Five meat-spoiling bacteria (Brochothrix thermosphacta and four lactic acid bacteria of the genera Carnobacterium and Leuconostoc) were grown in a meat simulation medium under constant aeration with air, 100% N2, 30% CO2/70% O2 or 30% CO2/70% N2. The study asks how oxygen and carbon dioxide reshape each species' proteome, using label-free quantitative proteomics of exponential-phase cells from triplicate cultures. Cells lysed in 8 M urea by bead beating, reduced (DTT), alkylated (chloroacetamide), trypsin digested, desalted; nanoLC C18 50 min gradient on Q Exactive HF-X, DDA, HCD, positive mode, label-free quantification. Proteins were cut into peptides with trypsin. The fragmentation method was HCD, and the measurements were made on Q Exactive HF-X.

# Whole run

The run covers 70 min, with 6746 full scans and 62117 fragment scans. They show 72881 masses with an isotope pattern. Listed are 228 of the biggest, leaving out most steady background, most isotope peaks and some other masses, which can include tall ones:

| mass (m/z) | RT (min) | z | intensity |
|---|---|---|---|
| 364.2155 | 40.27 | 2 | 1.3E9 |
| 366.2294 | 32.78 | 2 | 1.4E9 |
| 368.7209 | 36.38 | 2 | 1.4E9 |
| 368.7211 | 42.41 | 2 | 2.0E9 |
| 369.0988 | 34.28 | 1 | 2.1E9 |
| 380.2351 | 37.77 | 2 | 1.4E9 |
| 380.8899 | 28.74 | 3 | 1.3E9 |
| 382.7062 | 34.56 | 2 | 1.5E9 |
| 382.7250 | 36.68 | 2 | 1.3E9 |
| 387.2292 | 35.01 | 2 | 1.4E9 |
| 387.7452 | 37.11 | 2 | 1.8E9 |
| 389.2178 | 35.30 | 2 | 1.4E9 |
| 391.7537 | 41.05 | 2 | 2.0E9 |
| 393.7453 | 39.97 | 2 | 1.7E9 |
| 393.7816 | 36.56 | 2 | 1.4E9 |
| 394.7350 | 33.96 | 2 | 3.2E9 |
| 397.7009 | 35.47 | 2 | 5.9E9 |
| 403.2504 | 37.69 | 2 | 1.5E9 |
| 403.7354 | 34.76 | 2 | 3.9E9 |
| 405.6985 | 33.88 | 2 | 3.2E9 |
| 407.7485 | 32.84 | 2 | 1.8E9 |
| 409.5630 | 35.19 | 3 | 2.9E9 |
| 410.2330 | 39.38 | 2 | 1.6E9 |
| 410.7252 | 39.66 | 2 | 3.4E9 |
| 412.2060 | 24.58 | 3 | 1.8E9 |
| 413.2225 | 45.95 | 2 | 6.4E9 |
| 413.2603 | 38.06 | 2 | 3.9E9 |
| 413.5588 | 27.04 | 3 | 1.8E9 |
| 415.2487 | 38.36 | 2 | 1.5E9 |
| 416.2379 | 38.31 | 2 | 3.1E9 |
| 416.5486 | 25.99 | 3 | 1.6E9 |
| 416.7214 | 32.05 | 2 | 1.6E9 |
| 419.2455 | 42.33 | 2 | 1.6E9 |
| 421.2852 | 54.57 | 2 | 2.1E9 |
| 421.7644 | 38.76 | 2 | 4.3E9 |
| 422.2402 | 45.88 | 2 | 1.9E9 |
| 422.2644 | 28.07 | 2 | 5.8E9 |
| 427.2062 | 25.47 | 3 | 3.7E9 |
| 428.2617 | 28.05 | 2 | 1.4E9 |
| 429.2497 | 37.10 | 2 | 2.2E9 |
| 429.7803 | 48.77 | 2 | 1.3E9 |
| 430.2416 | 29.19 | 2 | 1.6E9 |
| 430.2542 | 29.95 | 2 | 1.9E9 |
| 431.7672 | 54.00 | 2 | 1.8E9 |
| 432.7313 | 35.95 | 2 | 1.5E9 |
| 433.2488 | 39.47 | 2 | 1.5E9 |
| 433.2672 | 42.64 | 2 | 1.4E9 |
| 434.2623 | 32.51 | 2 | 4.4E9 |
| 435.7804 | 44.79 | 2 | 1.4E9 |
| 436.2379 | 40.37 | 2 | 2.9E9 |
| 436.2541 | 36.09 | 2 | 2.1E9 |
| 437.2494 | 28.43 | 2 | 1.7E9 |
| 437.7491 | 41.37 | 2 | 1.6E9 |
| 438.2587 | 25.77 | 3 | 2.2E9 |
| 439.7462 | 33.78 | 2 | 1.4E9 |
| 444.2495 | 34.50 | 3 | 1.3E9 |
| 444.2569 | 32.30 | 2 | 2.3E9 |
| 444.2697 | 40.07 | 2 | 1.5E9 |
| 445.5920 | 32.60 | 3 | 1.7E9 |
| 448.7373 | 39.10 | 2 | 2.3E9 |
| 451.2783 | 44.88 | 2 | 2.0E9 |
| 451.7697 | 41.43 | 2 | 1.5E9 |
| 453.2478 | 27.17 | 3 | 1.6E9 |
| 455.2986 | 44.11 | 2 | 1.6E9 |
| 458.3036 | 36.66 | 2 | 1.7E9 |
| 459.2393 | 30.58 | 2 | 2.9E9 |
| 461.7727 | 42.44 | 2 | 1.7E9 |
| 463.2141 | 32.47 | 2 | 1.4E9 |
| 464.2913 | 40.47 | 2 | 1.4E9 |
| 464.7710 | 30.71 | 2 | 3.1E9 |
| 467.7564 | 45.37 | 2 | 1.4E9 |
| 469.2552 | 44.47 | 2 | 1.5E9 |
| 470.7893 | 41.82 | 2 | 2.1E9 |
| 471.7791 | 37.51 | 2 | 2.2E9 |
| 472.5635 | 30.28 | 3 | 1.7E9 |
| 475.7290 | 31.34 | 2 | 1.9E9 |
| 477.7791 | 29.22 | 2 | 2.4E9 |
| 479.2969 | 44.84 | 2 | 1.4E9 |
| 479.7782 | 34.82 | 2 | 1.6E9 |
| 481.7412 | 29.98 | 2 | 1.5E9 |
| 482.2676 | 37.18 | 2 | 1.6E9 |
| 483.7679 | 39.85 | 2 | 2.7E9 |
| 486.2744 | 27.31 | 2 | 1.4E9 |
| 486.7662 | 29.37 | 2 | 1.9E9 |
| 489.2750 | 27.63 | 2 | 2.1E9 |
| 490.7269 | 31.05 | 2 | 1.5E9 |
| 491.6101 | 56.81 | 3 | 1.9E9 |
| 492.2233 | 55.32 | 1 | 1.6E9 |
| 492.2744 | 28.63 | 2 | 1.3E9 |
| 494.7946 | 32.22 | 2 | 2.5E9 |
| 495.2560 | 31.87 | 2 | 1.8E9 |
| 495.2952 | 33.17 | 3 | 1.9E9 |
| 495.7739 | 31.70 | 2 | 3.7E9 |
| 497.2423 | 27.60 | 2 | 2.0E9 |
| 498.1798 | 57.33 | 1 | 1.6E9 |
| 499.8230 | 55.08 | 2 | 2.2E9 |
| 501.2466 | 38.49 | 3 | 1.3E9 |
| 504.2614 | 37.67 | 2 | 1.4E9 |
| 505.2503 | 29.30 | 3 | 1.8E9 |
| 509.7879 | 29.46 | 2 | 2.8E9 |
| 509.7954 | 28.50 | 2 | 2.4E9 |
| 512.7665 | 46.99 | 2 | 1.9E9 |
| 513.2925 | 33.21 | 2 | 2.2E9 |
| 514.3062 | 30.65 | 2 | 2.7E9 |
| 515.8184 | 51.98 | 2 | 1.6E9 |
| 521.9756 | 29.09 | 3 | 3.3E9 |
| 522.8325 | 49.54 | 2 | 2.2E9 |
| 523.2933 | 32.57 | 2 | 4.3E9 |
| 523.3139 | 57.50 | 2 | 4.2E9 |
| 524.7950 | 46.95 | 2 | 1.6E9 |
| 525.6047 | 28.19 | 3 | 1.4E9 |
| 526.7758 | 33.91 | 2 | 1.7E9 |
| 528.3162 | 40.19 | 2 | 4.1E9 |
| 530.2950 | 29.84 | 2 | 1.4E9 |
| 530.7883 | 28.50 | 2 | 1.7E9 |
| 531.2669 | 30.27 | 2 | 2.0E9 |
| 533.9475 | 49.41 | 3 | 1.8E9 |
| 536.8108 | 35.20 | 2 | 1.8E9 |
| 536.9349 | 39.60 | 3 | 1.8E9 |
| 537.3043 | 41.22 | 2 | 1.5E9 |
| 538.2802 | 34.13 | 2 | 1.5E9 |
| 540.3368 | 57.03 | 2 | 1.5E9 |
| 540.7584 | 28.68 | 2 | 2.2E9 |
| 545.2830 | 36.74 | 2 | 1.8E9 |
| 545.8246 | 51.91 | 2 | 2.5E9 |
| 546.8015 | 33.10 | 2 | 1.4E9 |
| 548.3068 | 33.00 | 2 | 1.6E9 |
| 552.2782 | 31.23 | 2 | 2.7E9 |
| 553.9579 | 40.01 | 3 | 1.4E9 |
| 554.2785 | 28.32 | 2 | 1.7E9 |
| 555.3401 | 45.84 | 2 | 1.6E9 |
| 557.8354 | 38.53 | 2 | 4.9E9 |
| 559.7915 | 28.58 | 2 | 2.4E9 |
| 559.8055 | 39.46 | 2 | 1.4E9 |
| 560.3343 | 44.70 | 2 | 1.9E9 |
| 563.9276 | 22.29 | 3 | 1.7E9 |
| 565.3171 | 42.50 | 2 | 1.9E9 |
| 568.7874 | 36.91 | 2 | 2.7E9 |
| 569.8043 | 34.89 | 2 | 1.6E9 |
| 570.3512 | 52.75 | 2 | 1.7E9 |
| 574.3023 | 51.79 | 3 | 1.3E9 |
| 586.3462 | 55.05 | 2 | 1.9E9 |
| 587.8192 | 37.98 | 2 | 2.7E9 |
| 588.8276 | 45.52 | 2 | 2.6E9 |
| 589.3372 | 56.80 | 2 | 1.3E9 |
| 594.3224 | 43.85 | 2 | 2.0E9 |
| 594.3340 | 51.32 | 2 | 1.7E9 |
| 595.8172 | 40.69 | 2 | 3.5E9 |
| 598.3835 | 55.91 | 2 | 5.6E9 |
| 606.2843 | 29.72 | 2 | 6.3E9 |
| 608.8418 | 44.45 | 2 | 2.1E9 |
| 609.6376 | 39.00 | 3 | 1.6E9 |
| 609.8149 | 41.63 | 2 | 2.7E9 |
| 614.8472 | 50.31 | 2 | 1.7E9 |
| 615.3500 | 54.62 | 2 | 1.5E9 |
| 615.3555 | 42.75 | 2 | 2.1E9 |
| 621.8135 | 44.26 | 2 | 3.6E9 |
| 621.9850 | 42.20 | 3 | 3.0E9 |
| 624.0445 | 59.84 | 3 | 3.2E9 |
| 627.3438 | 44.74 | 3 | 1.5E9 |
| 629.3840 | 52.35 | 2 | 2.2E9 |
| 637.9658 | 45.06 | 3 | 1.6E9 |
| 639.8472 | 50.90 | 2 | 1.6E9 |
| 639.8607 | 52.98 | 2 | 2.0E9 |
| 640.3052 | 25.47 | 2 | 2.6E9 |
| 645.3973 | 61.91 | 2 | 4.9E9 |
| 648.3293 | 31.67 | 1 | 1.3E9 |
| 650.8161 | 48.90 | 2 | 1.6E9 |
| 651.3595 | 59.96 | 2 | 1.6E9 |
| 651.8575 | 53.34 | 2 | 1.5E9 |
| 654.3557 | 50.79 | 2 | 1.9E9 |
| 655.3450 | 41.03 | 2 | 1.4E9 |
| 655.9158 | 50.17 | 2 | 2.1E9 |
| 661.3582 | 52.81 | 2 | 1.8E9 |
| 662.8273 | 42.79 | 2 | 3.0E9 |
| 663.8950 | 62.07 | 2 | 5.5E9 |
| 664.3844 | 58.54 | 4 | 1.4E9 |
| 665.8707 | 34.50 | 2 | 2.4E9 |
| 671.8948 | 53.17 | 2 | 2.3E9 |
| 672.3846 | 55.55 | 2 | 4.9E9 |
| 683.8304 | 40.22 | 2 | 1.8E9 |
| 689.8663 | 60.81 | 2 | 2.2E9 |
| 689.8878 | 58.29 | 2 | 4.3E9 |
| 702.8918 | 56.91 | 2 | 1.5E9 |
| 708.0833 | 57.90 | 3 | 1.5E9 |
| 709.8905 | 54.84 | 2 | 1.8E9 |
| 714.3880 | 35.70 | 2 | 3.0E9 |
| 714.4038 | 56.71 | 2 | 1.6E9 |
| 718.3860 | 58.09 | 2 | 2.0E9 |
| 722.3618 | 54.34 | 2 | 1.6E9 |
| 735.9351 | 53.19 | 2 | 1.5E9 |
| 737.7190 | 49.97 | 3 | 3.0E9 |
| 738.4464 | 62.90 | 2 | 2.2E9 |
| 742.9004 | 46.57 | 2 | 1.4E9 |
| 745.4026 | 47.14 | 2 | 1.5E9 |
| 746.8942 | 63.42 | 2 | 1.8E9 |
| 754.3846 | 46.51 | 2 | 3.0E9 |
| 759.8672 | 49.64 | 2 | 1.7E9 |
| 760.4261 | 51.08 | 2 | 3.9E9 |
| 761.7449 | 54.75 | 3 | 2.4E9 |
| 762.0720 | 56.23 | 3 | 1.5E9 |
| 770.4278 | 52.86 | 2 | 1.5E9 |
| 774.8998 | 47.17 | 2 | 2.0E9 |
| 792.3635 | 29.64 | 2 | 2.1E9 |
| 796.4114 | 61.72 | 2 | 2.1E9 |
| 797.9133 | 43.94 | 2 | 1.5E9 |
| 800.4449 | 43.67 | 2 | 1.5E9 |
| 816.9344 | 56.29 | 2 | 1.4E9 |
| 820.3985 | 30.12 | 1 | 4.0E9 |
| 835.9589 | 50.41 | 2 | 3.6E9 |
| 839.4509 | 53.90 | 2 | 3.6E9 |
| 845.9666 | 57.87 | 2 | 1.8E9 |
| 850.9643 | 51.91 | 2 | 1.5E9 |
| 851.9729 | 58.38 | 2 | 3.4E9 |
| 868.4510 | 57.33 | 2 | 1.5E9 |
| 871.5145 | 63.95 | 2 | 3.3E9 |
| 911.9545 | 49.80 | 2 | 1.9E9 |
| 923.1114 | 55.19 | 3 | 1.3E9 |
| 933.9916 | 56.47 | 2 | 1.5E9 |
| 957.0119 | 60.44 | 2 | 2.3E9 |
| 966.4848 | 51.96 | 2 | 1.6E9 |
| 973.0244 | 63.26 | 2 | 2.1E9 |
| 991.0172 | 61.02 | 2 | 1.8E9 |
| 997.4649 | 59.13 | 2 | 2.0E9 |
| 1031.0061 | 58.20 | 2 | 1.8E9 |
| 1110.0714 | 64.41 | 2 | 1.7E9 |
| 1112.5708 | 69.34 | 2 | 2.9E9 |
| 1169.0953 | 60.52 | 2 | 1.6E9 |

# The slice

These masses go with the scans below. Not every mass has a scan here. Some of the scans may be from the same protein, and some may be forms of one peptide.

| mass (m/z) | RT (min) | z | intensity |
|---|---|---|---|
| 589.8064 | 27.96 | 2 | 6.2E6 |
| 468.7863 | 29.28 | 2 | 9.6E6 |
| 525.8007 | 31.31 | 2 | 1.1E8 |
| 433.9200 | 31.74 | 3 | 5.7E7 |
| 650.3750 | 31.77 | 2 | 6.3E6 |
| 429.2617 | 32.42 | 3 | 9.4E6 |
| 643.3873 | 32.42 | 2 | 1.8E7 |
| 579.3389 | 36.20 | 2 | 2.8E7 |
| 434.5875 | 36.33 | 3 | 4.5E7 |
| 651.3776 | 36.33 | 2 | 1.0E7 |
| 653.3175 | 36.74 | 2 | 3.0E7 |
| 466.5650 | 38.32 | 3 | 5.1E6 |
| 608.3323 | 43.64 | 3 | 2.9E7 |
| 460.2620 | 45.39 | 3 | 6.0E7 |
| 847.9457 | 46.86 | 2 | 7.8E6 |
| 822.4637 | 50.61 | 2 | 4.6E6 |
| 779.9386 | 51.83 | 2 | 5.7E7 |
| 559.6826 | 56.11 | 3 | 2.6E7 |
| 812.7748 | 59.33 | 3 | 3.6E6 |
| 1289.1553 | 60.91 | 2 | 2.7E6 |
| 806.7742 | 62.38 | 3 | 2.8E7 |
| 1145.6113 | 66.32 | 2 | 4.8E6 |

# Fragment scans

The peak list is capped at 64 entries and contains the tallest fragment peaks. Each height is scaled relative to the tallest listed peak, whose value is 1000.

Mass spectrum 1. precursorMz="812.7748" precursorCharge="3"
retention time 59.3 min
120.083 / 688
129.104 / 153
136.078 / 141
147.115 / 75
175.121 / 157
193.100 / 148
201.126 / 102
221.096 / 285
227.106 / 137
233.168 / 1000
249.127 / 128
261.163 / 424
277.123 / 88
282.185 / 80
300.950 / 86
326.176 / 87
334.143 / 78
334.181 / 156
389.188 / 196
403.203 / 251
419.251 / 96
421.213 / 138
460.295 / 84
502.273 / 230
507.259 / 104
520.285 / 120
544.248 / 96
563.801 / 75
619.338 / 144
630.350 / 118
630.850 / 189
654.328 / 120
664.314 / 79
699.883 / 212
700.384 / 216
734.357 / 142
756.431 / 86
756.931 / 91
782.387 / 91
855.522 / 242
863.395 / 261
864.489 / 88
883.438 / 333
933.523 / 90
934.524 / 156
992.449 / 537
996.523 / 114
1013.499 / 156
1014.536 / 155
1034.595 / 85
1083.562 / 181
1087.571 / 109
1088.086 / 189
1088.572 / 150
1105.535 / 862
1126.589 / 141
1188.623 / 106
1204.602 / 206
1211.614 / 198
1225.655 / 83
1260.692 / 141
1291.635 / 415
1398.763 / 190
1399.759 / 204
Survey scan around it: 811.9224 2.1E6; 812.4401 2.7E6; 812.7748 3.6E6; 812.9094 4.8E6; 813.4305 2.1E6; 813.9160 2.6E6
Annotated peaks:
- y1 +K, 147.115
- y4 +ANK, 460.295
- y8, 855.522
- y11 +AM[Oxidation]D, 1188.623
- y13 +PI, 1398.763
- y13 2+, 699.883
- y14 2+ +L, 756.431
- y20 2+, 1087.571
- b2 +FI, 261.163
- y1-H2O, 129.104
- a2, 233.168
- int PIA, 282.185
- int DLP, 326.176
- int FGE, 334.143
- int PIAM[Oxidation]D, 544.248
- Imm-F, 120.083
- y13 2+ iso1, 700.384
- y14 2+ iso1, 756.931
- y13 iso1, 1399.759
Assignment: FIFGETLDLPIAM[Oxidation]DPAQVANKK selected as M+2
Est. probability: 90%
Could also be: none found
From: Penicillin-binding protein (CKN69_01585, A0A7Z8D0D1)

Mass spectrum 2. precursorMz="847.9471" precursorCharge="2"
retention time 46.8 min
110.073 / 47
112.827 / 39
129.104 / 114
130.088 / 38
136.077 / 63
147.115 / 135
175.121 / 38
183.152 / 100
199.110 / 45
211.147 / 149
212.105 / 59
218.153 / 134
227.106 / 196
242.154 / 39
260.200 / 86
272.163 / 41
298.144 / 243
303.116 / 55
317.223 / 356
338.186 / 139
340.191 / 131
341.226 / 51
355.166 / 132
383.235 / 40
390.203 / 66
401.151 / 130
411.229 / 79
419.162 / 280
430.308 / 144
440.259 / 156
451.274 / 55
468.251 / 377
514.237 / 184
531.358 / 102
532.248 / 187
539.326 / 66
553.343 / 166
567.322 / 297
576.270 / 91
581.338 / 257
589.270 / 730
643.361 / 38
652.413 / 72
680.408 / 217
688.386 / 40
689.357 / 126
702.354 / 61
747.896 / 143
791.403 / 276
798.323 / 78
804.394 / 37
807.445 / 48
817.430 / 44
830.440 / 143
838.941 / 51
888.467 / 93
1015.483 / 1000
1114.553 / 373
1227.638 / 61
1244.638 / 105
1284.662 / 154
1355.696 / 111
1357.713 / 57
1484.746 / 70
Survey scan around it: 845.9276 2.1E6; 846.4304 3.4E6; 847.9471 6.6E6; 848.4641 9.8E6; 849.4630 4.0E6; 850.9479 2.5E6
Annotated peaks:
- y1 +K, 147.115
- y2 +A, 218.153
- y4 +GD, 390.203
- y6 +GE, 576.270
- y7 +L, 689.357
- y10 +PND, 1015.483
- y11 +V, 1114.553
- y12 +I, 1227.638
- y13 +G, 1284.662
- y14 +A, 1355.696
- y15 +E, 1484.746
- y16 2+ +P, 791.403
- b2 +IP, 211.147
- b3 +E, 340.191
- b4 +A, 411.229
- b5 +G, 468.251
- b6 +I, 581.338
- b7 +V, 680.408
- y1-H2O, 129.104
- y1-NH3, 130.088
- a2, 183.152
- a4, 383.235
- a5, 440.259
- a6, 553.343
- a7, 652.413
- precursor-H2O 2+, 838.941
- int PE-CO, 199.110
- int PN, 212.105
- int PE, 227.106
- int AGI, 242.154
- int PEA, 298.144
- int AGIV, 341.226
- int PEAG, 355.166
- int PEAGIV, 567.322
Assignment: IPEAGIVPNDLGEGDAK
Est. probability: 99%
Could also be: none found
From: Penicillin-binding protein (CKN69_01585, A0A7Z8D0D1)

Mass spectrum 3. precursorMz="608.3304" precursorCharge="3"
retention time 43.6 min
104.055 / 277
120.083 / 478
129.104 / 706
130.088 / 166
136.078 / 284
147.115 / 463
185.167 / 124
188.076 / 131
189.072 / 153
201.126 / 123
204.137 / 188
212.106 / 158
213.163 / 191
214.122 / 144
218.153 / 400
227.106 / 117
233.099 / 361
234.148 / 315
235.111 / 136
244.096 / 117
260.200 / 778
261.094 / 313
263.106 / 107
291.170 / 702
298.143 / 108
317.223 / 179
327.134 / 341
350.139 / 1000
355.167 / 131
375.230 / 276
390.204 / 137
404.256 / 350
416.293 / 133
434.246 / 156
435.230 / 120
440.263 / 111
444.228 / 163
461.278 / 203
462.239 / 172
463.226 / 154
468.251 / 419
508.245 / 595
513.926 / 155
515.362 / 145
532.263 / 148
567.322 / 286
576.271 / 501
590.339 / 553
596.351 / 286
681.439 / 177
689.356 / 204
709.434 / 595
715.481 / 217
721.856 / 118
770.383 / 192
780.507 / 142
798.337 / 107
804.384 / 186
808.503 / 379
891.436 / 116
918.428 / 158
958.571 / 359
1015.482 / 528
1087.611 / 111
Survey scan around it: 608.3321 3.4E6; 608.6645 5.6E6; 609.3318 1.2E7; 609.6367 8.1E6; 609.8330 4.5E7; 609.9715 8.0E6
Against scan 2, the neutral mass is about 128.09 Da heavier. Recurring here: scan 2's y1, y2, y4, y6, y7 and y10. Moved by the same mass: scan 2's b5 to 596.351 (b6 here), b6 to 709.434 (b7 here), b7 to 808.503 (b8 here).
Annotated peaks:
- y1 +K, 147.115
- y2 +A, 218.153
- y4 +GD, 390.204
- y6 +GE, 576.271
- y7 +L, 689.356
- y8 +D, 804.384
- y9 +N, 918.428
- y10 +P, 1015.482
- y10 2+, 508.245
- b6, 596.351
- b7 +I, 709.434
- b8 +V, 808.503
- y1-H2O, 129.104
- y1-NH3, 130.088
- y2-NH3, 201.126
- a7, 681.439
- a8, 780.507
- int GEG, 244.096
- int PEA, 298.143
- int PND, 327.134
- int PEAG, 355.167
- int PEAGI, 468.251
- int PEAGIV, 567.322
Assignment: KIPEAGIVPNDLGEGDAK
Est. probability: 99%
Could also be: none found
From: Penicillin-binding protein (CKN69_01585, A0A7Z8D0D1)

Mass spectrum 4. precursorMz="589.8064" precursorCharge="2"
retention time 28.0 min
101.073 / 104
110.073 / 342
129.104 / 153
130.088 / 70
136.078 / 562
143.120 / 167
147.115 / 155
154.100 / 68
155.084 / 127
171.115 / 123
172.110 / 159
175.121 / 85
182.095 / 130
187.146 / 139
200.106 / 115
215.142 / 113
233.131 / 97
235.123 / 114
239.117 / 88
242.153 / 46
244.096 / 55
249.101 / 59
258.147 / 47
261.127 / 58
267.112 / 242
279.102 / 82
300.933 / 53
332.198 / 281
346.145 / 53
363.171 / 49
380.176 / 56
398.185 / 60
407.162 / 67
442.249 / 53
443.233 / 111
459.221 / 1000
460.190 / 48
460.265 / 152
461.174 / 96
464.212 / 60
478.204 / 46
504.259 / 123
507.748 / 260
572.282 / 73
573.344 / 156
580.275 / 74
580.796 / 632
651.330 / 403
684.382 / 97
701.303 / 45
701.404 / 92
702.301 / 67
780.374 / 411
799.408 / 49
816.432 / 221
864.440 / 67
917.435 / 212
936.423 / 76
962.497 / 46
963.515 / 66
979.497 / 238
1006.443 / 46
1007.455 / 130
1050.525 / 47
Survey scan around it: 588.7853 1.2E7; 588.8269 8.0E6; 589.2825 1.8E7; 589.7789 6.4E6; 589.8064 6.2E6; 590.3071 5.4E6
Annotated peaks:
- y1 +K, 147.115
- y3 +GQ, 332.198
- y5 +IQ, 573.344
- y6 +Q, 701.404
- y7 +D, 816.432
- y8 +Y, 979.497
- b2 +QA, 200.106
- b3 +Y, 363.171
- b4 +D, 478.204
- y1-H2O, 129.104
- y1-NH3, 130.088
- y2-NH3, 258.147
- y4-H2O, 442.249
- y4-NH3, 443.233
- y6-NH3, 684.382
- y7-NH3, 799.408
- b2-H2O, 182.095
- b3-NH3, 346.145
- b4-H2O, 460.190
- b4-NH3, 461.174
- a1, 101.073
- a2, 172.110
- precursor-H2O 2+, 580.796
- int YDQ, 407.162
- Imm-Y, 136.078
Assignment: QAYDQIQGQK
Est. probability: 90%
Could also be: none found
From: Penicillin-binding protein (CKN69_01585, A0A7Z8D0D1)
Probable second peptide in the scan: YPHEFSGGQR (2+, m/z 589.28): y1 175.121, b2 261.127, b3 398.185, y5 504.259, y6 651.330, y7 780.374, y8 917.435

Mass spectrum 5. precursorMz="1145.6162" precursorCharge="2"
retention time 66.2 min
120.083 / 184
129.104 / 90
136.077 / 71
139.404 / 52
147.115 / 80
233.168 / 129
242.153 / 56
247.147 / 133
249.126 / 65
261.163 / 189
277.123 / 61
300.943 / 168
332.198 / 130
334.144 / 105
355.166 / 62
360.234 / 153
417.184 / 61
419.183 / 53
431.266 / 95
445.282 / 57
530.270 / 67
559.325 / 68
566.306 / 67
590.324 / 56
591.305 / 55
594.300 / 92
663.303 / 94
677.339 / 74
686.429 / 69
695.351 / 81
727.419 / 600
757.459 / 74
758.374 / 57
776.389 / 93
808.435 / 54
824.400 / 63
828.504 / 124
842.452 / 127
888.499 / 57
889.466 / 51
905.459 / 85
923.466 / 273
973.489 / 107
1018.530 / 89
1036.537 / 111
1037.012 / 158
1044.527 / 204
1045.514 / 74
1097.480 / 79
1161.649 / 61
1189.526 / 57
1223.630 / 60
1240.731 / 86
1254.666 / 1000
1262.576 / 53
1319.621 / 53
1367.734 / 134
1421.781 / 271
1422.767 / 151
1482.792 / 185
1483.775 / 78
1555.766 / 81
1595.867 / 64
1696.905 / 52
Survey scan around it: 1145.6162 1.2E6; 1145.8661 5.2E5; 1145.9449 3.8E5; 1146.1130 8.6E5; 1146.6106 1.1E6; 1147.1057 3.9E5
Annotated peaks:
- y1 +K, 147.115
- y3 +AN, 332.198
- y4 +V, 431.266
- y5 +Q, 559.325
- y7 +PA, 727.419
- y8 +D, 842.452
- y9 +M, 973.489
- y10 +A, 1044.527
- y12 +PI, 1254.666
- y14 +DL, 1482.792
- y15 +L, 1595.867
- y16 +T, 1696.905
- b2 +FI, 261.163
- b5 +FGE, 594.300
- b6 +T, 695.351
- b7 +L, 808.435
- b8 +D, 923.466
- y1-H2O, 129.104
- b6-H2O, 677.339
- b8-H2O, 905.459
- b9-H2O, 1018.530
- a2, 233.168
- a5, 566.306
- int FGE, 334.144
- Imm-F, 120.083
Assignment: FIFGETLDLPIAMDPAQVANK
Est. probability: 90%
Could also be: none found
From: Penicillin-binding protein (CKN69_01585, A0A7Z8D0D1)

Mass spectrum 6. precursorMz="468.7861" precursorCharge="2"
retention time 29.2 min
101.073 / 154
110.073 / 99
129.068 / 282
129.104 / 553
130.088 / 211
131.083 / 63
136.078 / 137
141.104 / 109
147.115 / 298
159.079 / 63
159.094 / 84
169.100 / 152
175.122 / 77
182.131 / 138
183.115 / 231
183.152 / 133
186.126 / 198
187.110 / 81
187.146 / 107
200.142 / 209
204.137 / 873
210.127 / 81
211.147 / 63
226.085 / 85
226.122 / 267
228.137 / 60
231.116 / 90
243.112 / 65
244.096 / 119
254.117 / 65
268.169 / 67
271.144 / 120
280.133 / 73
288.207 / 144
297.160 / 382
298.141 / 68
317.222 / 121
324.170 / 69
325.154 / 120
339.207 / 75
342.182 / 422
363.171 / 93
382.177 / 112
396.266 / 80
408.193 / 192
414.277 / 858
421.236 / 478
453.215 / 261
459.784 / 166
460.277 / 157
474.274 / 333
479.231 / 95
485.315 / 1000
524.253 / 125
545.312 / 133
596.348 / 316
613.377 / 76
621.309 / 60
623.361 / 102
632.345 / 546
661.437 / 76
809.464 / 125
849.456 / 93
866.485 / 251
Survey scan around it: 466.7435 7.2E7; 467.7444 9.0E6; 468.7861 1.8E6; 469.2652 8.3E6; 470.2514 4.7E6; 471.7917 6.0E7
Annotated peaks:
- y1 +K, 147.115
- y6, 661.437
- y1-NH3, 130.088
- a1, 101.073
Assignment: QFTTALKK
Est. probability: 25%
Could also be: other (prob. 75%)
From: Penicillin-binding protein (CKN69_01585, A0A7Z8D0D1), if the peptide is right

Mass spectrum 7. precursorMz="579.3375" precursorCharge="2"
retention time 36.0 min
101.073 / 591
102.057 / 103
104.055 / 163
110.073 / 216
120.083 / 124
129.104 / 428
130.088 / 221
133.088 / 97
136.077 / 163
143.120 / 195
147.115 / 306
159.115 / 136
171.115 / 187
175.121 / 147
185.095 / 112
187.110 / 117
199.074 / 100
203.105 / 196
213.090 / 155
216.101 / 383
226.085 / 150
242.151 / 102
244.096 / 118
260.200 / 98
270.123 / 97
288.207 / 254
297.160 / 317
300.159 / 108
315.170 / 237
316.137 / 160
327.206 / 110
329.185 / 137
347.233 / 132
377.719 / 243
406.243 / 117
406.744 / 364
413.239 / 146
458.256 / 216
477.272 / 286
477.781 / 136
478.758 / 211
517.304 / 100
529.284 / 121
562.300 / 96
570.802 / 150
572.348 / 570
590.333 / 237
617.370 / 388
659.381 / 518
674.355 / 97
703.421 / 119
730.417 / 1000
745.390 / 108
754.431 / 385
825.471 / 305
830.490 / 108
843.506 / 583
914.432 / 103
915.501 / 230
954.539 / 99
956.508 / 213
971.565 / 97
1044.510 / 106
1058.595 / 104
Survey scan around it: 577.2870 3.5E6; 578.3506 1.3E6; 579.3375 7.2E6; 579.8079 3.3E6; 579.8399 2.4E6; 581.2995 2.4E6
Annotated peaks:
- y1 +K, 147.115
- y2 +L, 260.200
- y3 +S, 347.233
- y5 +PQ, 572.348
- y6 +S, 659.381
- y7 +A, 730.417
- y8 +L, 843.506
- y9 +Q, 971.565
- y10 +S, 1058.595
- b2 +VS, 187.110
- b3 +Q, 315.170
- y1-H2O, 129.104
- y1-NH3, 130.088
- y9-NH3, 954.539
- b3-H2O, 297.160
- a2, 159.115
- int SP, 185.095
- int SQ, 216.101
- int QL, 242.151
- int SQL, 329.185
- Imm-Q, 101.073
Assignment: VSQLASPQSLK
Est. probability: 99%
Could also be: none found
From: Penicillin-binding protein (CKN69_01585, A0A7Z8D0D1)
Probable second peptide in the scan: TTMAHSLELR (2+, m/z 579.81): y1 175.121, b2 203.105, y2 288.207, y5 617.370, y6 754.431, y7 825.471, y8 956.508

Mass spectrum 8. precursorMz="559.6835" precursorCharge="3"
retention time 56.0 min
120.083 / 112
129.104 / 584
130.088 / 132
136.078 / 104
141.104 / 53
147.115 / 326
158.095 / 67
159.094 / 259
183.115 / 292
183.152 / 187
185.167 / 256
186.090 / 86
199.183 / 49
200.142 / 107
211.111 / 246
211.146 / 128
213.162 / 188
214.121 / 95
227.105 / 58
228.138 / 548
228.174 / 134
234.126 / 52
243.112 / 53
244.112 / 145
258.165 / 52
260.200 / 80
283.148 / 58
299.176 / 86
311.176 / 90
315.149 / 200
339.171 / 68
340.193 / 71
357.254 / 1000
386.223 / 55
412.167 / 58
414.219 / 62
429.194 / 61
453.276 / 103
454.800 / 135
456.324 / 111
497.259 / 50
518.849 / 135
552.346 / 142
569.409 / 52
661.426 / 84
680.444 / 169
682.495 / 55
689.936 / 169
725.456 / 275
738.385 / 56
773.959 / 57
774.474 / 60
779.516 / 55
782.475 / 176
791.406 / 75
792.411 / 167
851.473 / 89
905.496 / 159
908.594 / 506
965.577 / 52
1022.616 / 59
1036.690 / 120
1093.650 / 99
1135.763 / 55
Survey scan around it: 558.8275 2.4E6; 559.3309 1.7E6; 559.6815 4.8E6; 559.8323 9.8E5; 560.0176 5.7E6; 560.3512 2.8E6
Annotated peaks:
- y1 +K, 147.115
- y2 +I, 260.200
- y3 +P, 357.254
- y4 +V, 456.324
- y5 +L, 569.409
- y6 +L, 682.495
- y8 +PE, 908.594
- y8 2+, 454.800
- y9 +K, 1036.690
- y9 2+, 518.849
- y10 +V, 1135.763
- y11 2+ +W, 661.426
- y12 2+ +G, 689.936
- y13 2+ +A, 725.456
- y14 2+ +N, 782.475
- b2 +LN, 228.138
- b3 +A, 299.176
- y1-H2O, 129.104
- y1-NH3, 130.088
- y14-NH3 2+, 773.959
- b2-NH3, 211.111
- b4-NH3, 339.171
- a2, 200.142
- int NA-CO, 158.095
- int PI-CO, 183.152
- int LV-CO, 185.167
- int NA, 186.090
- int PI, 211.146
- int LV, 213.162
- int PE, 227.105
- int VK, 228.174
- int NAG, 243.112
- int GW, 244.112
- int AGW, 315.149
- int PEL, 340.193
- int AGWV, 414.219
- int NAGW, 429.194
- int PELL, 453.276
- int PELLV, 552.346
- Imm-W, 159.094
Assignment: LNAGWVKPELLVPIK
Est. probability: 99%
Could also be: none found
From: Penicillin-binding protein (CKN69_01585, A0A7Z8D0D1)

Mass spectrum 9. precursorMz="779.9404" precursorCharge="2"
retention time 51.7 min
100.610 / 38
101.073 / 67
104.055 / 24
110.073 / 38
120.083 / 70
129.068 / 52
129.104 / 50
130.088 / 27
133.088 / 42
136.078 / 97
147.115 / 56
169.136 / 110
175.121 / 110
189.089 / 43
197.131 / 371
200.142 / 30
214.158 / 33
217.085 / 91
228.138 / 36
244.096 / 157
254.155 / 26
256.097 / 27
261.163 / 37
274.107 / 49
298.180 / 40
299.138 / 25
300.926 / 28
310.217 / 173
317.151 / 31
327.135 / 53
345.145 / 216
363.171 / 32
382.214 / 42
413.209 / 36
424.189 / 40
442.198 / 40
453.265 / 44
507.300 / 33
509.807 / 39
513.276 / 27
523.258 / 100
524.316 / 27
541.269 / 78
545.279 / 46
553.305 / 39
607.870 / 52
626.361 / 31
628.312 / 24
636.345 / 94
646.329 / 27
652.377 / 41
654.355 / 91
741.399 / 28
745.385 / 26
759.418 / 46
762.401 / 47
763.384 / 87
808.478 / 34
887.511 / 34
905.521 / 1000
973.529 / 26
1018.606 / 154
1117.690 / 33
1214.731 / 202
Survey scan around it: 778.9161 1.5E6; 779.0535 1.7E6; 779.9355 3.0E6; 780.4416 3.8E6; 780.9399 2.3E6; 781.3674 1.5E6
Annotated peaks:
- y1 +K, 147.115
- y4 +YTL, 524.316
- y5 +Q, 652.377
- y8 +PGV, 905.521
- y8 2+, 453.265
- y9 +I, 1018.606
- y9 2+, 509.807
- y11 +PV, 1214.731
- y11 2+, 607.870
- b2 +AG, 129.068
- b3 +D, 244.096
- b4 +T, 345.145
- b5 +P, 442.198
- b6 +V, 541.269
- b7 +I, 654.355
- y1-H2O, 129.104
- y1-NH3, 130.088
- y8-H2O, 887.511
- b4-H2O, 327.135
- b5-H2O, 424.189
- b6-H2O, 523.258
- b7-H2O, 636.345
- a2, 101.073
- a4, 317.151
- a6, 513.276
- a7, 626.361
- int PV-CO, 169.136
- int DT-CO, 189.089
- int PV, 197.131
- int VQ-CO, 200.142
- int DT, 217.085
- int VQ, 228.138
- int PGV, 254.155
- int GDT-H2O, 256.097
- int GDT, 274.107
- int TPV, 298.180
- int PVI, 310.217
- int PGVQ, 382.214
- int DTPV, 413.209
- int PGVQY, 545.279
- int PGVQYT, 646.329
- Imm-Y, 136.078
Assignment: AGDTPVIPGVQYTLK
Est. probability: 99%
Could also be: none found
From: Penicillin-binding protein (CKN69_01585, A0A7Z8D0D1)

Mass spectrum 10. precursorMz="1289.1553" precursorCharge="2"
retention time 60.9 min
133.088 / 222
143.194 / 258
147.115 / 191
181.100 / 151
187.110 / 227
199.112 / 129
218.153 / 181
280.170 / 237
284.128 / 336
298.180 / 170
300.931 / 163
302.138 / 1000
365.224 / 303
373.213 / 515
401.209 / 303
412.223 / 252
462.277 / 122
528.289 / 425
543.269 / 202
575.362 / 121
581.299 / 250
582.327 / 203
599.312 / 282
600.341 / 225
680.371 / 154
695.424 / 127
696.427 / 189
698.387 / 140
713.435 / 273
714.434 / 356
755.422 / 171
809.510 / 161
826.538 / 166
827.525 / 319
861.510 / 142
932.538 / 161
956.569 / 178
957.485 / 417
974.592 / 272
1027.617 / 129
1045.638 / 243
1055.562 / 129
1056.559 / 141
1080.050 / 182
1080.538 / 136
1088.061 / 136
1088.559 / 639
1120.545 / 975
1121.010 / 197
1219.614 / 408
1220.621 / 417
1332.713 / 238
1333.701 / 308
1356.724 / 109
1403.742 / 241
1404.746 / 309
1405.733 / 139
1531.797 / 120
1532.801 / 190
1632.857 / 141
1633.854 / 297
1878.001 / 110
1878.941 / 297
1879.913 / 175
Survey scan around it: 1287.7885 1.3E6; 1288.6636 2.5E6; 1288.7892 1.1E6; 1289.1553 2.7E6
Annotated peaks:
- y1 +K, 147.115
- y2 +A, 218.153
- y3 +F, 365.224
- y4 +Y, 528.289
- y6 +NI, 755.422
- y8 +SD, 957.485
- y9 +Y, 1120.545
- y10 +V, 1219.614
- y11 +L, 1332.713
- y12 +A, 1403.742
- y13 +Q, 1531.797
- y14 +T, 1632.857
- y19 2+, 1088.559
- b2 +VS, 187.110
- b3 +D, 302.138
- b4 +V, 401.209
- b6 +PT, 599.312
- b7 +V, 698.387
- b3-H2O, 284.128
- b6-H2O, 581.299
- b7-H2O, 680.371
- a4, 373.213
- int VPT-H2O, 280.170
- int VPT, 298.180
- y10 iso1, 1220.621
- y12 iso1, 1404.746
- y13 iso1, 1532.801
- y14 iso1, 1633.854
Assignment: VSDVPTVN[Deamidated]MTQALVYSDNIYFAK selected as M+1
Est. probability: 60%
Could also be: VSDVPTVNMTQALVYSDNIYFAK selected as M+2 (prob. 20%); VSDVPTVNMTQ[Deamidated]ALVYSDNIYFAK selected as M+1 (prob. 5%)
Either deamidation, or the instrument picked a heavier isotope.
From: Penicillin-binding protein (CKN69_01585, A0A7Z8D0D1)

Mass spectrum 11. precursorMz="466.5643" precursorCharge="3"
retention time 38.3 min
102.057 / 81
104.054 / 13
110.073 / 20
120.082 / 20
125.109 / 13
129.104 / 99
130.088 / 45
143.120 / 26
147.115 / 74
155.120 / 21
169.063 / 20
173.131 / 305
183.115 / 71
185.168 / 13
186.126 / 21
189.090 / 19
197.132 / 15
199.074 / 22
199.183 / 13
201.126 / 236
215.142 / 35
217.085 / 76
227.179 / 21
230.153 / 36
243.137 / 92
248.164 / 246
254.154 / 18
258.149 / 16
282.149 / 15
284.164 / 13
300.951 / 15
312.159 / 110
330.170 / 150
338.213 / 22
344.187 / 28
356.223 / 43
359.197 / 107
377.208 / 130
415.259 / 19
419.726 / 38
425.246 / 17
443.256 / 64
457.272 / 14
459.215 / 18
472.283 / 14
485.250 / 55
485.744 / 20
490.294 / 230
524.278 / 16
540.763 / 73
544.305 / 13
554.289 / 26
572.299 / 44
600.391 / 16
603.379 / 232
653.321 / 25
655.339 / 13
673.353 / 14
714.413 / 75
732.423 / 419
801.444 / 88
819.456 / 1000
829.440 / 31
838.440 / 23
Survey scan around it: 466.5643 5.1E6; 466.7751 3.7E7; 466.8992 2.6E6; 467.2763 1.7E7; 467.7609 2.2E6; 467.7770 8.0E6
Annotated peaks:
- y1 +K, 147.115
- y4 +TFE, 524.278
- y5 +E, 653.321
- y7 +GK, 838.440
- y7 2+, 419.726
- y8 2+ +M, 485.250
- y1-H2O, 129.104
- y1-NH3, 130.088
- y2-H2O, 258.149
- y9-H2O 2+, 540.763
- b2-H2O, 169.063
- b3-H2O, 282.149
- a1, 102.057
- Imm-M, 104.054
- Imm-F, 120.082
Assignment: EGLEMGKETFEK
Est. probability: 85%
Could also be: other (prob. 15%)
From: Penicillin-binding protein (CKN69_01585, A0A7Z8D0D1)
Probable second peptide in the scan: ISEILETK (2+, m/z 466.78): b2 201.126, y2 248.164, b3 330.170, y3 377.208, b4 443.256, y4 490.294, y5 603.379, y6 732.423, y7 819.456

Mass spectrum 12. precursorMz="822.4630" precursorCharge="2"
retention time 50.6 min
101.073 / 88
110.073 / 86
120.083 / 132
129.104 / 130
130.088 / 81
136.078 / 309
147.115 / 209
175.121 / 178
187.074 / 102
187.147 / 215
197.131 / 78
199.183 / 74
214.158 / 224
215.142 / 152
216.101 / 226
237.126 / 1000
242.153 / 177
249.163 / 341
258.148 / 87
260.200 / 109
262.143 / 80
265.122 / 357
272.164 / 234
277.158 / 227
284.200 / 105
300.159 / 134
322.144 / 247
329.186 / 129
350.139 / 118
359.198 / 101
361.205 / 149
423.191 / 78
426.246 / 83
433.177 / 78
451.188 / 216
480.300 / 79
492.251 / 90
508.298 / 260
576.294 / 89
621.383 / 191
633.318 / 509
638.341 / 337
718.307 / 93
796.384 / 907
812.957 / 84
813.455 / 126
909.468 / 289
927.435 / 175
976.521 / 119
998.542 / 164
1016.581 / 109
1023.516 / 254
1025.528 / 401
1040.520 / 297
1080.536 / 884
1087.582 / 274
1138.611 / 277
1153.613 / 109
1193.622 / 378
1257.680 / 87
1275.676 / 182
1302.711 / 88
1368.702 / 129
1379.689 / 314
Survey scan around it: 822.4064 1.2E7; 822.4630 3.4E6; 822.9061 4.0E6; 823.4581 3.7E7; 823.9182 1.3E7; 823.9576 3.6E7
Annotated peaks:
- y1 +K, 147.115
- y2 +D, 262.143
- y3 +P, 359.198
- y11, 1087.582
- y13 +GI, 1257.680
- b2 +TI, 215.142
- y1-H2O, 129.104
- y1-NH3, 130.088
- b2-H2O, 197.131
- b5-H2O, 426.246
- a2, 187.147
- precursor-H2O 2+, 813.455
Assignment: TITAGIGLDAGITTPDK
Est. probability: 90%
Could also be: none found
From: Penicillin-binding protein (CKN69_01585, A0A7Z8D0D1)
Probable second peptide in the scan: TYGELGNIYGSQWR (2+, m/z 822.41): y1 175.121, b2 265.122, b3 322.144, y2 361.205, b4 451.188, y4 576.294, y5 633.318, y6 796.384, y7 909.468, y8 1023.516, y9 1080.536, y10 1193.622, y12 1379.689

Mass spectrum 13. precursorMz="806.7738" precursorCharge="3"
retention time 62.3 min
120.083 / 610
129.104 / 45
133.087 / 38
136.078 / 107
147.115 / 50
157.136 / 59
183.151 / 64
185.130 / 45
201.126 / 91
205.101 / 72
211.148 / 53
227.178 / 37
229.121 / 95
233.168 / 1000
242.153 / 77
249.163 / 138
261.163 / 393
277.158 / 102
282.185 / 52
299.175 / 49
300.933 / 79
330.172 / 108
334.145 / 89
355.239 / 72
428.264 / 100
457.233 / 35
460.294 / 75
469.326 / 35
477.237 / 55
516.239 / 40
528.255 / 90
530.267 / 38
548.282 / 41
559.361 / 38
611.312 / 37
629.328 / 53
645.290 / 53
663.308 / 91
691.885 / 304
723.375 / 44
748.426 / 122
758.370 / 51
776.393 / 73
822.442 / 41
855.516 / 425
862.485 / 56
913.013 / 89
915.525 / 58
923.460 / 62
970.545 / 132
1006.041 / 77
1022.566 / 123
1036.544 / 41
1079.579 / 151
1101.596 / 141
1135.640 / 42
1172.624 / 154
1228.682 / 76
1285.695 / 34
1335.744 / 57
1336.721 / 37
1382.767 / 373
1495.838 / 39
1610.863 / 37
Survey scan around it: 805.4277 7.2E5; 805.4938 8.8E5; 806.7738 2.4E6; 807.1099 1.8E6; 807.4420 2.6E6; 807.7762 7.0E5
Compared with scan 5, this peptide measures about 128.08 Da heavier. Recurring here: that scan's b2, b8 and y1. Shifted by that mass: scan 5's y4 to 559.361 (y5 here), y7 to 855.516 (y8 here), y8 to 970.545 (y9 here), y10 to 1172.624 (y11 here), y12 to 1382.767 (y13 here).
Annotated peaks:
- y1 +K, 147.115
- y4 +ANK, 460.294
- y5 +V, 559.361
- y8 +PAQ, 855.516
- y8 2+, 428.264
- y9 +D, 970.545
- y10 +M, 1101.596
- y11 +A, 1172.624
- y12 +I, 1285.695
- y13 +P, 1382.767
- y13 2+, 691.885
- y14 +L, 1495.838
- y14 2+, 748.426
- y15 +D, 1610.863
- y16 2+ +L, 862.485
- y17 2+ +T, 913.013
- y19 2+ +GE, 1006.041
- y20 2+ +F, 1079.579
- b2 +FI, 261.163
- b8, 923.460
- b9 +L, 1036.544
- y1-H2O, 129.104
- b11-H2O, 1228.682
- a2, 233.168
- int IA-CO, 157.136
- int LP-CO, 183.151
- int IA, 185.130
- int LD-CO, 201.126
- int FG, 205.101
- int LP, 211.148
- int LD, 229.121
- int PIA, 282.185
- int AQV, 299.175
- int TLD, 330.172
- int FGE, 334.145
- int PIAMD, 528.255
- Imm-F, 120.083
Assignment: FIFGETLDLPIAMDPAQVANKK
Est. probability: 99%
Could also be: none found
From: Penicillin-binding protein (CKN69_01585, A0A7Z8D0D1)

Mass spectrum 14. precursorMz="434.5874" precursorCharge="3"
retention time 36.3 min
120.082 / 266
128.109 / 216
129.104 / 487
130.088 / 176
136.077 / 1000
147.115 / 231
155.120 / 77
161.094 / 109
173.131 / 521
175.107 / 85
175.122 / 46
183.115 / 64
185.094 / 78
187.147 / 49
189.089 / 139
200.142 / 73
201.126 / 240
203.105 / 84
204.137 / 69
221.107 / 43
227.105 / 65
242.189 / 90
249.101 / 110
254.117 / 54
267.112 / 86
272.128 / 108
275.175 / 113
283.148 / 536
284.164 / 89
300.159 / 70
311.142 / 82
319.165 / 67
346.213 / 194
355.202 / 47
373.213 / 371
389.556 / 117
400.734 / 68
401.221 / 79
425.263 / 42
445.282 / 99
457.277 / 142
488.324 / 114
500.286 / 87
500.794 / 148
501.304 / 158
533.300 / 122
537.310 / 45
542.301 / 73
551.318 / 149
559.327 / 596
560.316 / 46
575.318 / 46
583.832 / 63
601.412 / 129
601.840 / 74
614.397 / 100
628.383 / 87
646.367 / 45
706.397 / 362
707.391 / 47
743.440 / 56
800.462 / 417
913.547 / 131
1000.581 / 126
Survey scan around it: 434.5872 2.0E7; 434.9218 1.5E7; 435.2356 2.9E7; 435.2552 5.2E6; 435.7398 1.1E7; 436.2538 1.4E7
Annotated peaks:
- y1 +K, 147.115
- y3 +PE, 373.213
- y5 +LK, 614.397
- y6 +E, 743.440
- y7 +G, 800.462
- y7 2+, 400.734
- y8 +L, 913.547
- y8 2+, 457.277
- y9 +S, 1000.581
- y9 2+, 500.794
- y10 2+ +T, 551.318
- y11 2+ +T, 601.840
- b2 +VT, 201.126
- y1-H2O, 129.104
- y1-NH3, 130.088
- y3-H2O, 355.202
- b2-H2O, 183.115
- b3-H2O, 284.164
- a2, 173.131
- int LGE, 300.159
Assignment: VTTSLGELKPEK
Est. probability: 99%
Could also be: none found
From: Penicillin-binding protein (CKN69_01585, A0A7Z8D0D1)
Probable second peptide in the scan: YFNVAGAK (2+, m/z 435.24): y3 275.175, b2 311.142, y4 346.213, y5 445.282, y6 559.327, y7 706.397

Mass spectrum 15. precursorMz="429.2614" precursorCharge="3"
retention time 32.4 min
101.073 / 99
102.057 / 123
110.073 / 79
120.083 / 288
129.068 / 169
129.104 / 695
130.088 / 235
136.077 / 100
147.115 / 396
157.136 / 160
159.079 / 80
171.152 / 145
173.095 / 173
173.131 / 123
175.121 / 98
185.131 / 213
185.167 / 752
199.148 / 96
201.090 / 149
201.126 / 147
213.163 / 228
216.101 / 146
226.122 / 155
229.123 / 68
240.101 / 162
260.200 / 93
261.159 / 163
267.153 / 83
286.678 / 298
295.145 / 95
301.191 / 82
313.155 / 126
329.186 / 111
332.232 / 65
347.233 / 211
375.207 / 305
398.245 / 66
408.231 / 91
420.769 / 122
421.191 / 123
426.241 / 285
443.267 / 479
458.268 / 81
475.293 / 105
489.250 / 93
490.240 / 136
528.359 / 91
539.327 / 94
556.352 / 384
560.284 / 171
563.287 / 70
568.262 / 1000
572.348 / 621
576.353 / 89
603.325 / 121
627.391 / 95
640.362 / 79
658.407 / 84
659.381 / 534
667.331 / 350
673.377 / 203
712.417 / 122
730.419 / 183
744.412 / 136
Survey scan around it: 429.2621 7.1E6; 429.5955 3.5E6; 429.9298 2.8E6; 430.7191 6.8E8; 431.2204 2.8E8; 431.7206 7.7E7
Relative to scan 7, the neutral mass is about 128.10 Da heavier. Recurring here: scan 7's y1, y2, y3, y5, y6 and y7. Shifted by that mass: that scan's b3 to 443.267 (b4 here).
Annotated peaks:
- y1 +K, 147.115
- y2 +L, 260.200
- y3 +S, 347.233
- y4 +Q, 475.293
- y5 +P, 572.348
- y5 2+, 286.678
- y6 +S, 659.381
- y7 +A, 730.419
- b4, 443.267
- b5 +L, 556.352
- b6 +A, 627.391
- y1-H2O, 129.104
- y1-NH3, 130.088
- y4-NH3, 458.268
- b4-NH3, 426.241
- b5-NH3, 539.327
- a5, 528.359
- int SPQ-H2O, 295.145
- int SPQ, 313.155
- int SQL, 329.186
- Imm-Q, 101.073
Assignment: KVSQLASPQSLK
Est. probability: 99%
Could also be: none found
From: Penicillin-binding protein (CKN69_01585, A0A7Z8D0D1)

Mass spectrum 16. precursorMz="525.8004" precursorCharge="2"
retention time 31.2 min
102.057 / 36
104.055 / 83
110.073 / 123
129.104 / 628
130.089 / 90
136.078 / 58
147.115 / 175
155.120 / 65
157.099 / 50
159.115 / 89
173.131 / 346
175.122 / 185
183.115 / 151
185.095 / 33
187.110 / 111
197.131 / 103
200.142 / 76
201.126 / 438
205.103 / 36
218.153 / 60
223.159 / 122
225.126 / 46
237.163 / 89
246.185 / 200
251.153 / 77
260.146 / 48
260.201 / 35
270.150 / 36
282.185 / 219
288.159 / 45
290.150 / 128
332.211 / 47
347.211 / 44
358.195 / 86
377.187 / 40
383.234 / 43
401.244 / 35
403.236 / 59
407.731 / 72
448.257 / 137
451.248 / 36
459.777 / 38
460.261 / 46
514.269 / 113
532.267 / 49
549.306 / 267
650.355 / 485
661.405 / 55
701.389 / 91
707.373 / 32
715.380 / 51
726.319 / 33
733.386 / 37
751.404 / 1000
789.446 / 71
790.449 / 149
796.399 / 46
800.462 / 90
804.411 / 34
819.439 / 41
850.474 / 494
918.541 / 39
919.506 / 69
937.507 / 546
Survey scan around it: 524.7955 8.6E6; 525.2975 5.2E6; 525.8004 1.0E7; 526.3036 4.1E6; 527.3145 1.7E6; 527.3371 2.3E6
Annotated peaks:
- y1 +R, 175.122
- y3 +AT, 347.211
- y4 +T, 448.257
- y5 +T, 549.306
- y6 +T, 650.355
- y7 +T, 751.404
- y8 +V, 850.474
- y9 +S, 937.507
- b2 +IS, 201.126
- b4 +VT, 401.244
- y7-H2O, 733.386
- b2-H2O, 183.115
- b3-H2O, 282.185
- b4-H2O, 383.234
- a2, 173.131
- int SV-CO, 159.115
- int SV, 187.110
- int SVT-H2O, 270.150
- int SVT, 288.159
Assignment: ISVTTTTATR
Est. probability: 99%
Could also be: none found
From: Penicillin-binding protein (CKN69_01585, A0A7Z8D0D1)

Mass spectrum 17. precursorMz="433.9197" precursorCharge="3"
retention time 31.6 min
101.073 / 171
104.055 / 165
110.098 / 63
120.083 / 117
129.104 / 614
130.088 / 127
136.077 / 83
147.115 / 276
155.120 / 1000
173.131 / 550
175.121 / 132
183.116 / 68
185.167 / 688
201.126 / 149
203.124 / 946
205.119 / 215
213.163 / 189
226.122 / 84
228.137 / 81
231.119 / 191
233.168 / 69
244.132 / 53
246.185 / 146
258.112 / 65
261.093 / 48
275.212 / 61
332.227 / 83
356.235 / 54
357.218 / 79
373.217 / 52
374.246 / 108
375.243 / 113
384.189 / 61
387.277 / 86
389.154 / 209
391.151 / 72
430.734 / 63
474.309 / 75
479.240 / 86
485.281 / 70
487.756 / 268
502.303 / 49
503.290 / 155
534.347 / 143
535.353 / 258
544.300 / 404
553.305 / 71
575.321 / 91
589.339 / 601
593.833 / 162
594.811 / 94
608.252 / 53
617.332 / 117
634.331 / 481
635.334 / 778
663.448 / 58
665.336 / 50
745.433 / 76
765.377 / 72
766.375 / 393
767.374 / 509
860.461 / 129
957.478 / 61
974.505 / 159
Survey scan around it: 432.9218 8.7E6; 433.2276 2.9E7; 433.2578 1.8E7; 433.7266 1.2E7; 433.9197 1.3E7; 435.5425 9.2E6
Annotated peaks:
- y1 +K, 147.115
- y3 +NL, 374.246
- y4 +Q, 502.303
- y5 +D, 617.332
- y6 +K, 745.433
- y6 2+, 373.217
- y7 +D, 860.461
- y7 2+, 430.734
- y8 +N, 974.505
- y8 2+, 487.756
- y9 2+ +I, 544.300
- y10 2+ +V, 593.833
- b2 +IV, 213.163
- y1-H2O, 129.104
- y1-NH3, 130.088
- y3-H2O, 356.235
- y3-NH3, 357.218
- y4-NH3, 485.281
- y8-NH3, 957.478
- y8-NH3 2+, 479.240
- a2, 185.167
- Imm-Q, 101.073
Assignment: IVINDKDQNLK
Est. probability: 99%
Could also be: none found
From: Penicillin-binding protein (CKN69_01585, A0A7Z8D0D1)

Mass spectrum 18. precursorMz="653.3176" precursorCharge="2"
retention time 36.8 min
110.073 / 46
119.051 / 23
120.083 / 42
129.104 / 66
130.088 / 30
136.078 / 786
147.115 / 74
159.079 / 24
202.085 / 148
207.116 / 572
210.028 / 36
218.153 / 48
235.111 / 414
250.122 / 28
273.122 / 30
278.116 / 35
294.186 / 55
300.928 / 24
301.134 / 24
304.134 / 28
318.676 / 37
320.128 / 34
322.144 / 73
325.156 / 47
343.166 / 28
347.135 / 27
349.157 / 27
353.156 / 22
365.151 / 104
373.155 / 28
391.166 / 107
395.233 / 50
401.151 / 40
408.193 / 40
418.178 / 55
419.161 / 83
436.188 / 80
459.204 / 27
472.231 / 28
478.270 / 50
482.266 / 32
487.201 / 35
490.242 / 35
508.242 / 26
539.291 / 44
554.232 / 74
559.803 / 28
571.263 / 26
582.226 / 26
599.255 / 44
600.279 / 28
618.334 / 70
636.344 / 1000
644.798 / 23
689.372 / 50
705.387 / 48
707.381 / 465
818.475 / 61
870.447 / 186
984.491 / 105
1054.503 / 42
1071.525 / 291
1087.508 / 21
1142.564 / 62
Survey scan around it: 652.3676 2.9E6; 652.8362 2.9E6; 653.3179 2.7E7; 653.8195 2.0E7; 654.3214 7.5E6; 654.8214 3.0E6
Annotated peaks:
- y1 +K, 147.115
- y2 +F, 294.186
- y3 +T, 395.233
- y4 +S, 482.266
- y5 +G, 539.291
- y6 +P, 636.344
- y6 2+, 318.676
- y7 +A, 707.381
- y8 +Y, 870.447
- y9 +N, 984.491
- y10 +S, 1071.525
- y11 +A, 1142.564
- b2 +YA, 235.111
- b3 +S, 322.144
- b4 +N, 436.188
- b5 +Y, 599.255
- y1-H2O, 129.104
- y1-NH3, 130.088
- y6-H2O, 618.334
- y7-H2O, 689.372
- y10-NH3, 1054.503
- b3-H2O, 304.134
- b4-H2O, 418.178
- b4-NH3, 419.161
- b5-NH3, 582.226
- a2, 207.116
- a4, 408.193
- precursor-NH3 2+, 644.798
- int AS, 159.079
- int SN, 202.085
- int NY-CO, 250.122
- int ASN, 273.122
- int NY, 278.116
- int PGST, 343.166
- int NYA, 349.157
- int SNY, 365.151
- Imm-F, 120.083
- Imm-Y, 136.078
Assignment: YASNYAPGSTFK
Est. probability: 99%
Could also be: none found
From: Penicillin-binding protein (CKN69_01585, A0A7Z8D0D1)

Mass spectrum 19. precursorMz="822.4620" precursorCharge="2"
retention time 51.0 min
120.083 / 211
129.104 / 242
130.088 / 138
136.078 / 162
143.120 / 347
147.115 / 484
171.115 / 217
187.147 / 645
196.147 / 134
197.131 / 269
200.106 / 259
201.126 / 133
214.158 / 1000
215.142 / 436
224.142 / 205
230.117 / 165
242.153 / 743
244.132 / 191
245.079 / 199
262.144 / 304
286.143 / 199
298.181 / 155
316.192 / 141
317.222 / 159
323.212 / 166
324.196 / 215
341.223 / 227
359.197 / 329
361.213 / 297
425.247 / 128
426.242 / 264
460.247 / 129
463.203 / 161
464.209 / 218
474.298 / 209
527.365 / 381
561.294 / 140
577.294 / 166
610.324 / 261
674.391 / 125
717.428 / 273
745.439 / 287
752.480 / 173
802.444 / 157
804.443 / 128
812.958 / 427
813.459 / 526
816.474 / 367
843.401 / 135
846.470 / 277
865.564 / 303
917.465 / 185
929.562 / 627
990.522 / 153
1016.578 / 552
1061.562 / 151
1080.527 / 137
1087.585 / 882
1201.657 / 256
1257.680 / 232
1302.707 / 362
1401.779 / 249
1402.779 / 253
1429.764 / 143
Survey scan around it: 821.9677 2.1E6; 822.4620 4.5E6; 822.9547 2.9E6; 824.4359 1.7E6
The same precursor as scan 12 and at about the same time. The peaks in common include that scan's b2, y1, y2, y3, y11 and y13.
Annotated peaks:
- y1 +K, 147.115
- y2 +D, 262.144
- y3 +P, 359.197
- y4 +T, 460.247
- y5 +T, 561.294
- y6 +I, 674.391
- y8 +AG, 802.444
- y9 +D, 917.465
- y11 +GL, 1087.585
- y13 +GI, 1257.680
- y15 +TA, 1429.764
- b2 +TI, 215.142
- b3 +T, 316.192
- y1-H2O, 129.104
- y1-NH3, 130.088
- y2-H2O, 244.132
- b2-H2O, 197.131
- b3-H2O, 298.181
- b5-H2O, 426.242
- a2, 187.147
- precursor-H2O 2+, 813.459
- int TAG, 230.117
- int GLD, 286.143
Assignment: TITAGIGLDAGITTPDK
Est. probability: 99%
Could also be: none found
From: Penicillin-binding protein (CKN69_01585, A0A7Z8D0D1)
Probable second peptide in the scan: QIVTNAGLEGSVIVDK (2+, m/z 821.95): b2 242.153, b3 341.223, y3 361.213, y4 474.298, y7 717.428, y8 846.470, y10 1016.578, y12 1201.657, y13 1302.707, y14 1401.779

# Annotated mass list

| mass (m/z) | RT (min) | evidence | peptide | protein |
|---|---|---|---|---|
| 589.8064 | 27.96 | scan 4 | QAYDQIQGQK | Penicillin-binding protein (A0A7Z8D0D1) |
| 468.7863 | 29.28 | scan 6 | QFTTALKK (only a guess) | Penicillin-binding protein (A0A7Z8D0D1), if the peptide is right |
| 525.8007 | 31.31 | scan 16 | ISVTTTTATR | Penicillin-binding protein (A0A7Z8D0D1) |
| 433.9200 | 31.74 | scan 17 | IVINDKDQNLK | Penicillin-binding protein (A0A7Z8D0D1) |
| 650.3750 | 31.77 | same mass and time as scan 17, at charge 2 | IVINDKDQNLK | Penicillin-binding protein (A0A7Z8D0D1) |
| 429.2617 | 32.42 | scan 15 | KVSQLASPQSLK | Penicillin-binding protein (A0A7Z8D0D1) |
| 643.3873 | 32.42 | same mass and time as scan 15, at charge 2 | KVSQLASPQSLK | Penicillin-binding protein (A0A7Z8D0D1) |
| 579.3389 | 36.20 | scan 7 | VSQLASPQSLK | Penicillin-binding protein (A0A7Z8D0D1) |
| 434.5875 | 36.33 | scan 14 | VTTSLGELKPEK | Penicillin-binding protein (A0A7Z8D0D1) |
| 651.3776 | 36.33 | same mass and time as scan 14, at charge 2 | VTTSLGELKPEK | Penicillin-binding protein (A0A7Z8D0D1) |
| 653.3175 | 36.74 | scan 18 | YASNYAPGSTFK | Penicillin-binding protein (A0A7Z8D0D1) |
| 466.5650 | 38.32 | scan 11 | EGLEMGKETFEK | Penicillin-binding protein (A0A7Z8D0D1) |
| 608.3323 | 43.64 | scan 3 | KIPEAGIVPNDLGEGDAK | Penicillin-binding protein (A0A7Z8D0D1) |
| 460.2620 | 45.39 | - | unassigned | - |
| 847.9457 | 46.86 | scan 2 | IPEAGIVPNDLGEGDAK | Penicillin-binding protein (A0A7Z8D0D1) |
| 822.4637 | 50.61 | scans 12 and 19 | TITAGIGLDAGITTPDK | Penicillin-binding protein (A0A7Z8D0D1) |
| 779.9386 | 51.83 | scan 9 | AGDTPVIPGVQYTLK | Penicillin-binding protein (A0A7Z8D0D1) |
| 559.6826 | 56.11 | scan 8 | LNAGWVKPELLVPIK | Penicillin-binding protein (A0A7Z8D0D1) |
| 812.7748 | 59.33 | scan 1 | FIFGETLDLPIAM[Oxidation]DPAQVANKK selected as M+2 | Penicillin-binding protein (A0A7Z8D0D1) |
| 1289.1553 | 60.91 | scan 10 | VSDVPTVN[Deamidated]MTQALVYSDNIYFAK selected as M+1 (uncertain) | Penicillin-binding protein (A0A7Z8D0D1) |
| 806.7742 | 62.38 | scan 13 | FIFGETLDLPIAMDPAQVANKK | Penicillin-binding protein (A0A7Z8D0D1) |
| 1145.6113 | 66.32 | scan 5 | FIFGETLDLPIAMDPAQVANK | Penicillin-binding protein (A0A7Z8D0D1) |

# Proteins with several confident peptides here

- Scans 1, 2, 3, 4, 5, 7, 8, 9, 10, 11, 12, 13, 14, 15, 16, 17, 18 and 19: 16 peptides of Penicillin-binding protein (CKN69_01585, A0A7Z8D0D1). These scans cover residues 66-77, 126-137, 168-177, 193-210, 232-246, 250-264, 323-333, 358-367, 418-446, 469-503 and 508-529 of its 677 residues. Scan 6 may belong here too.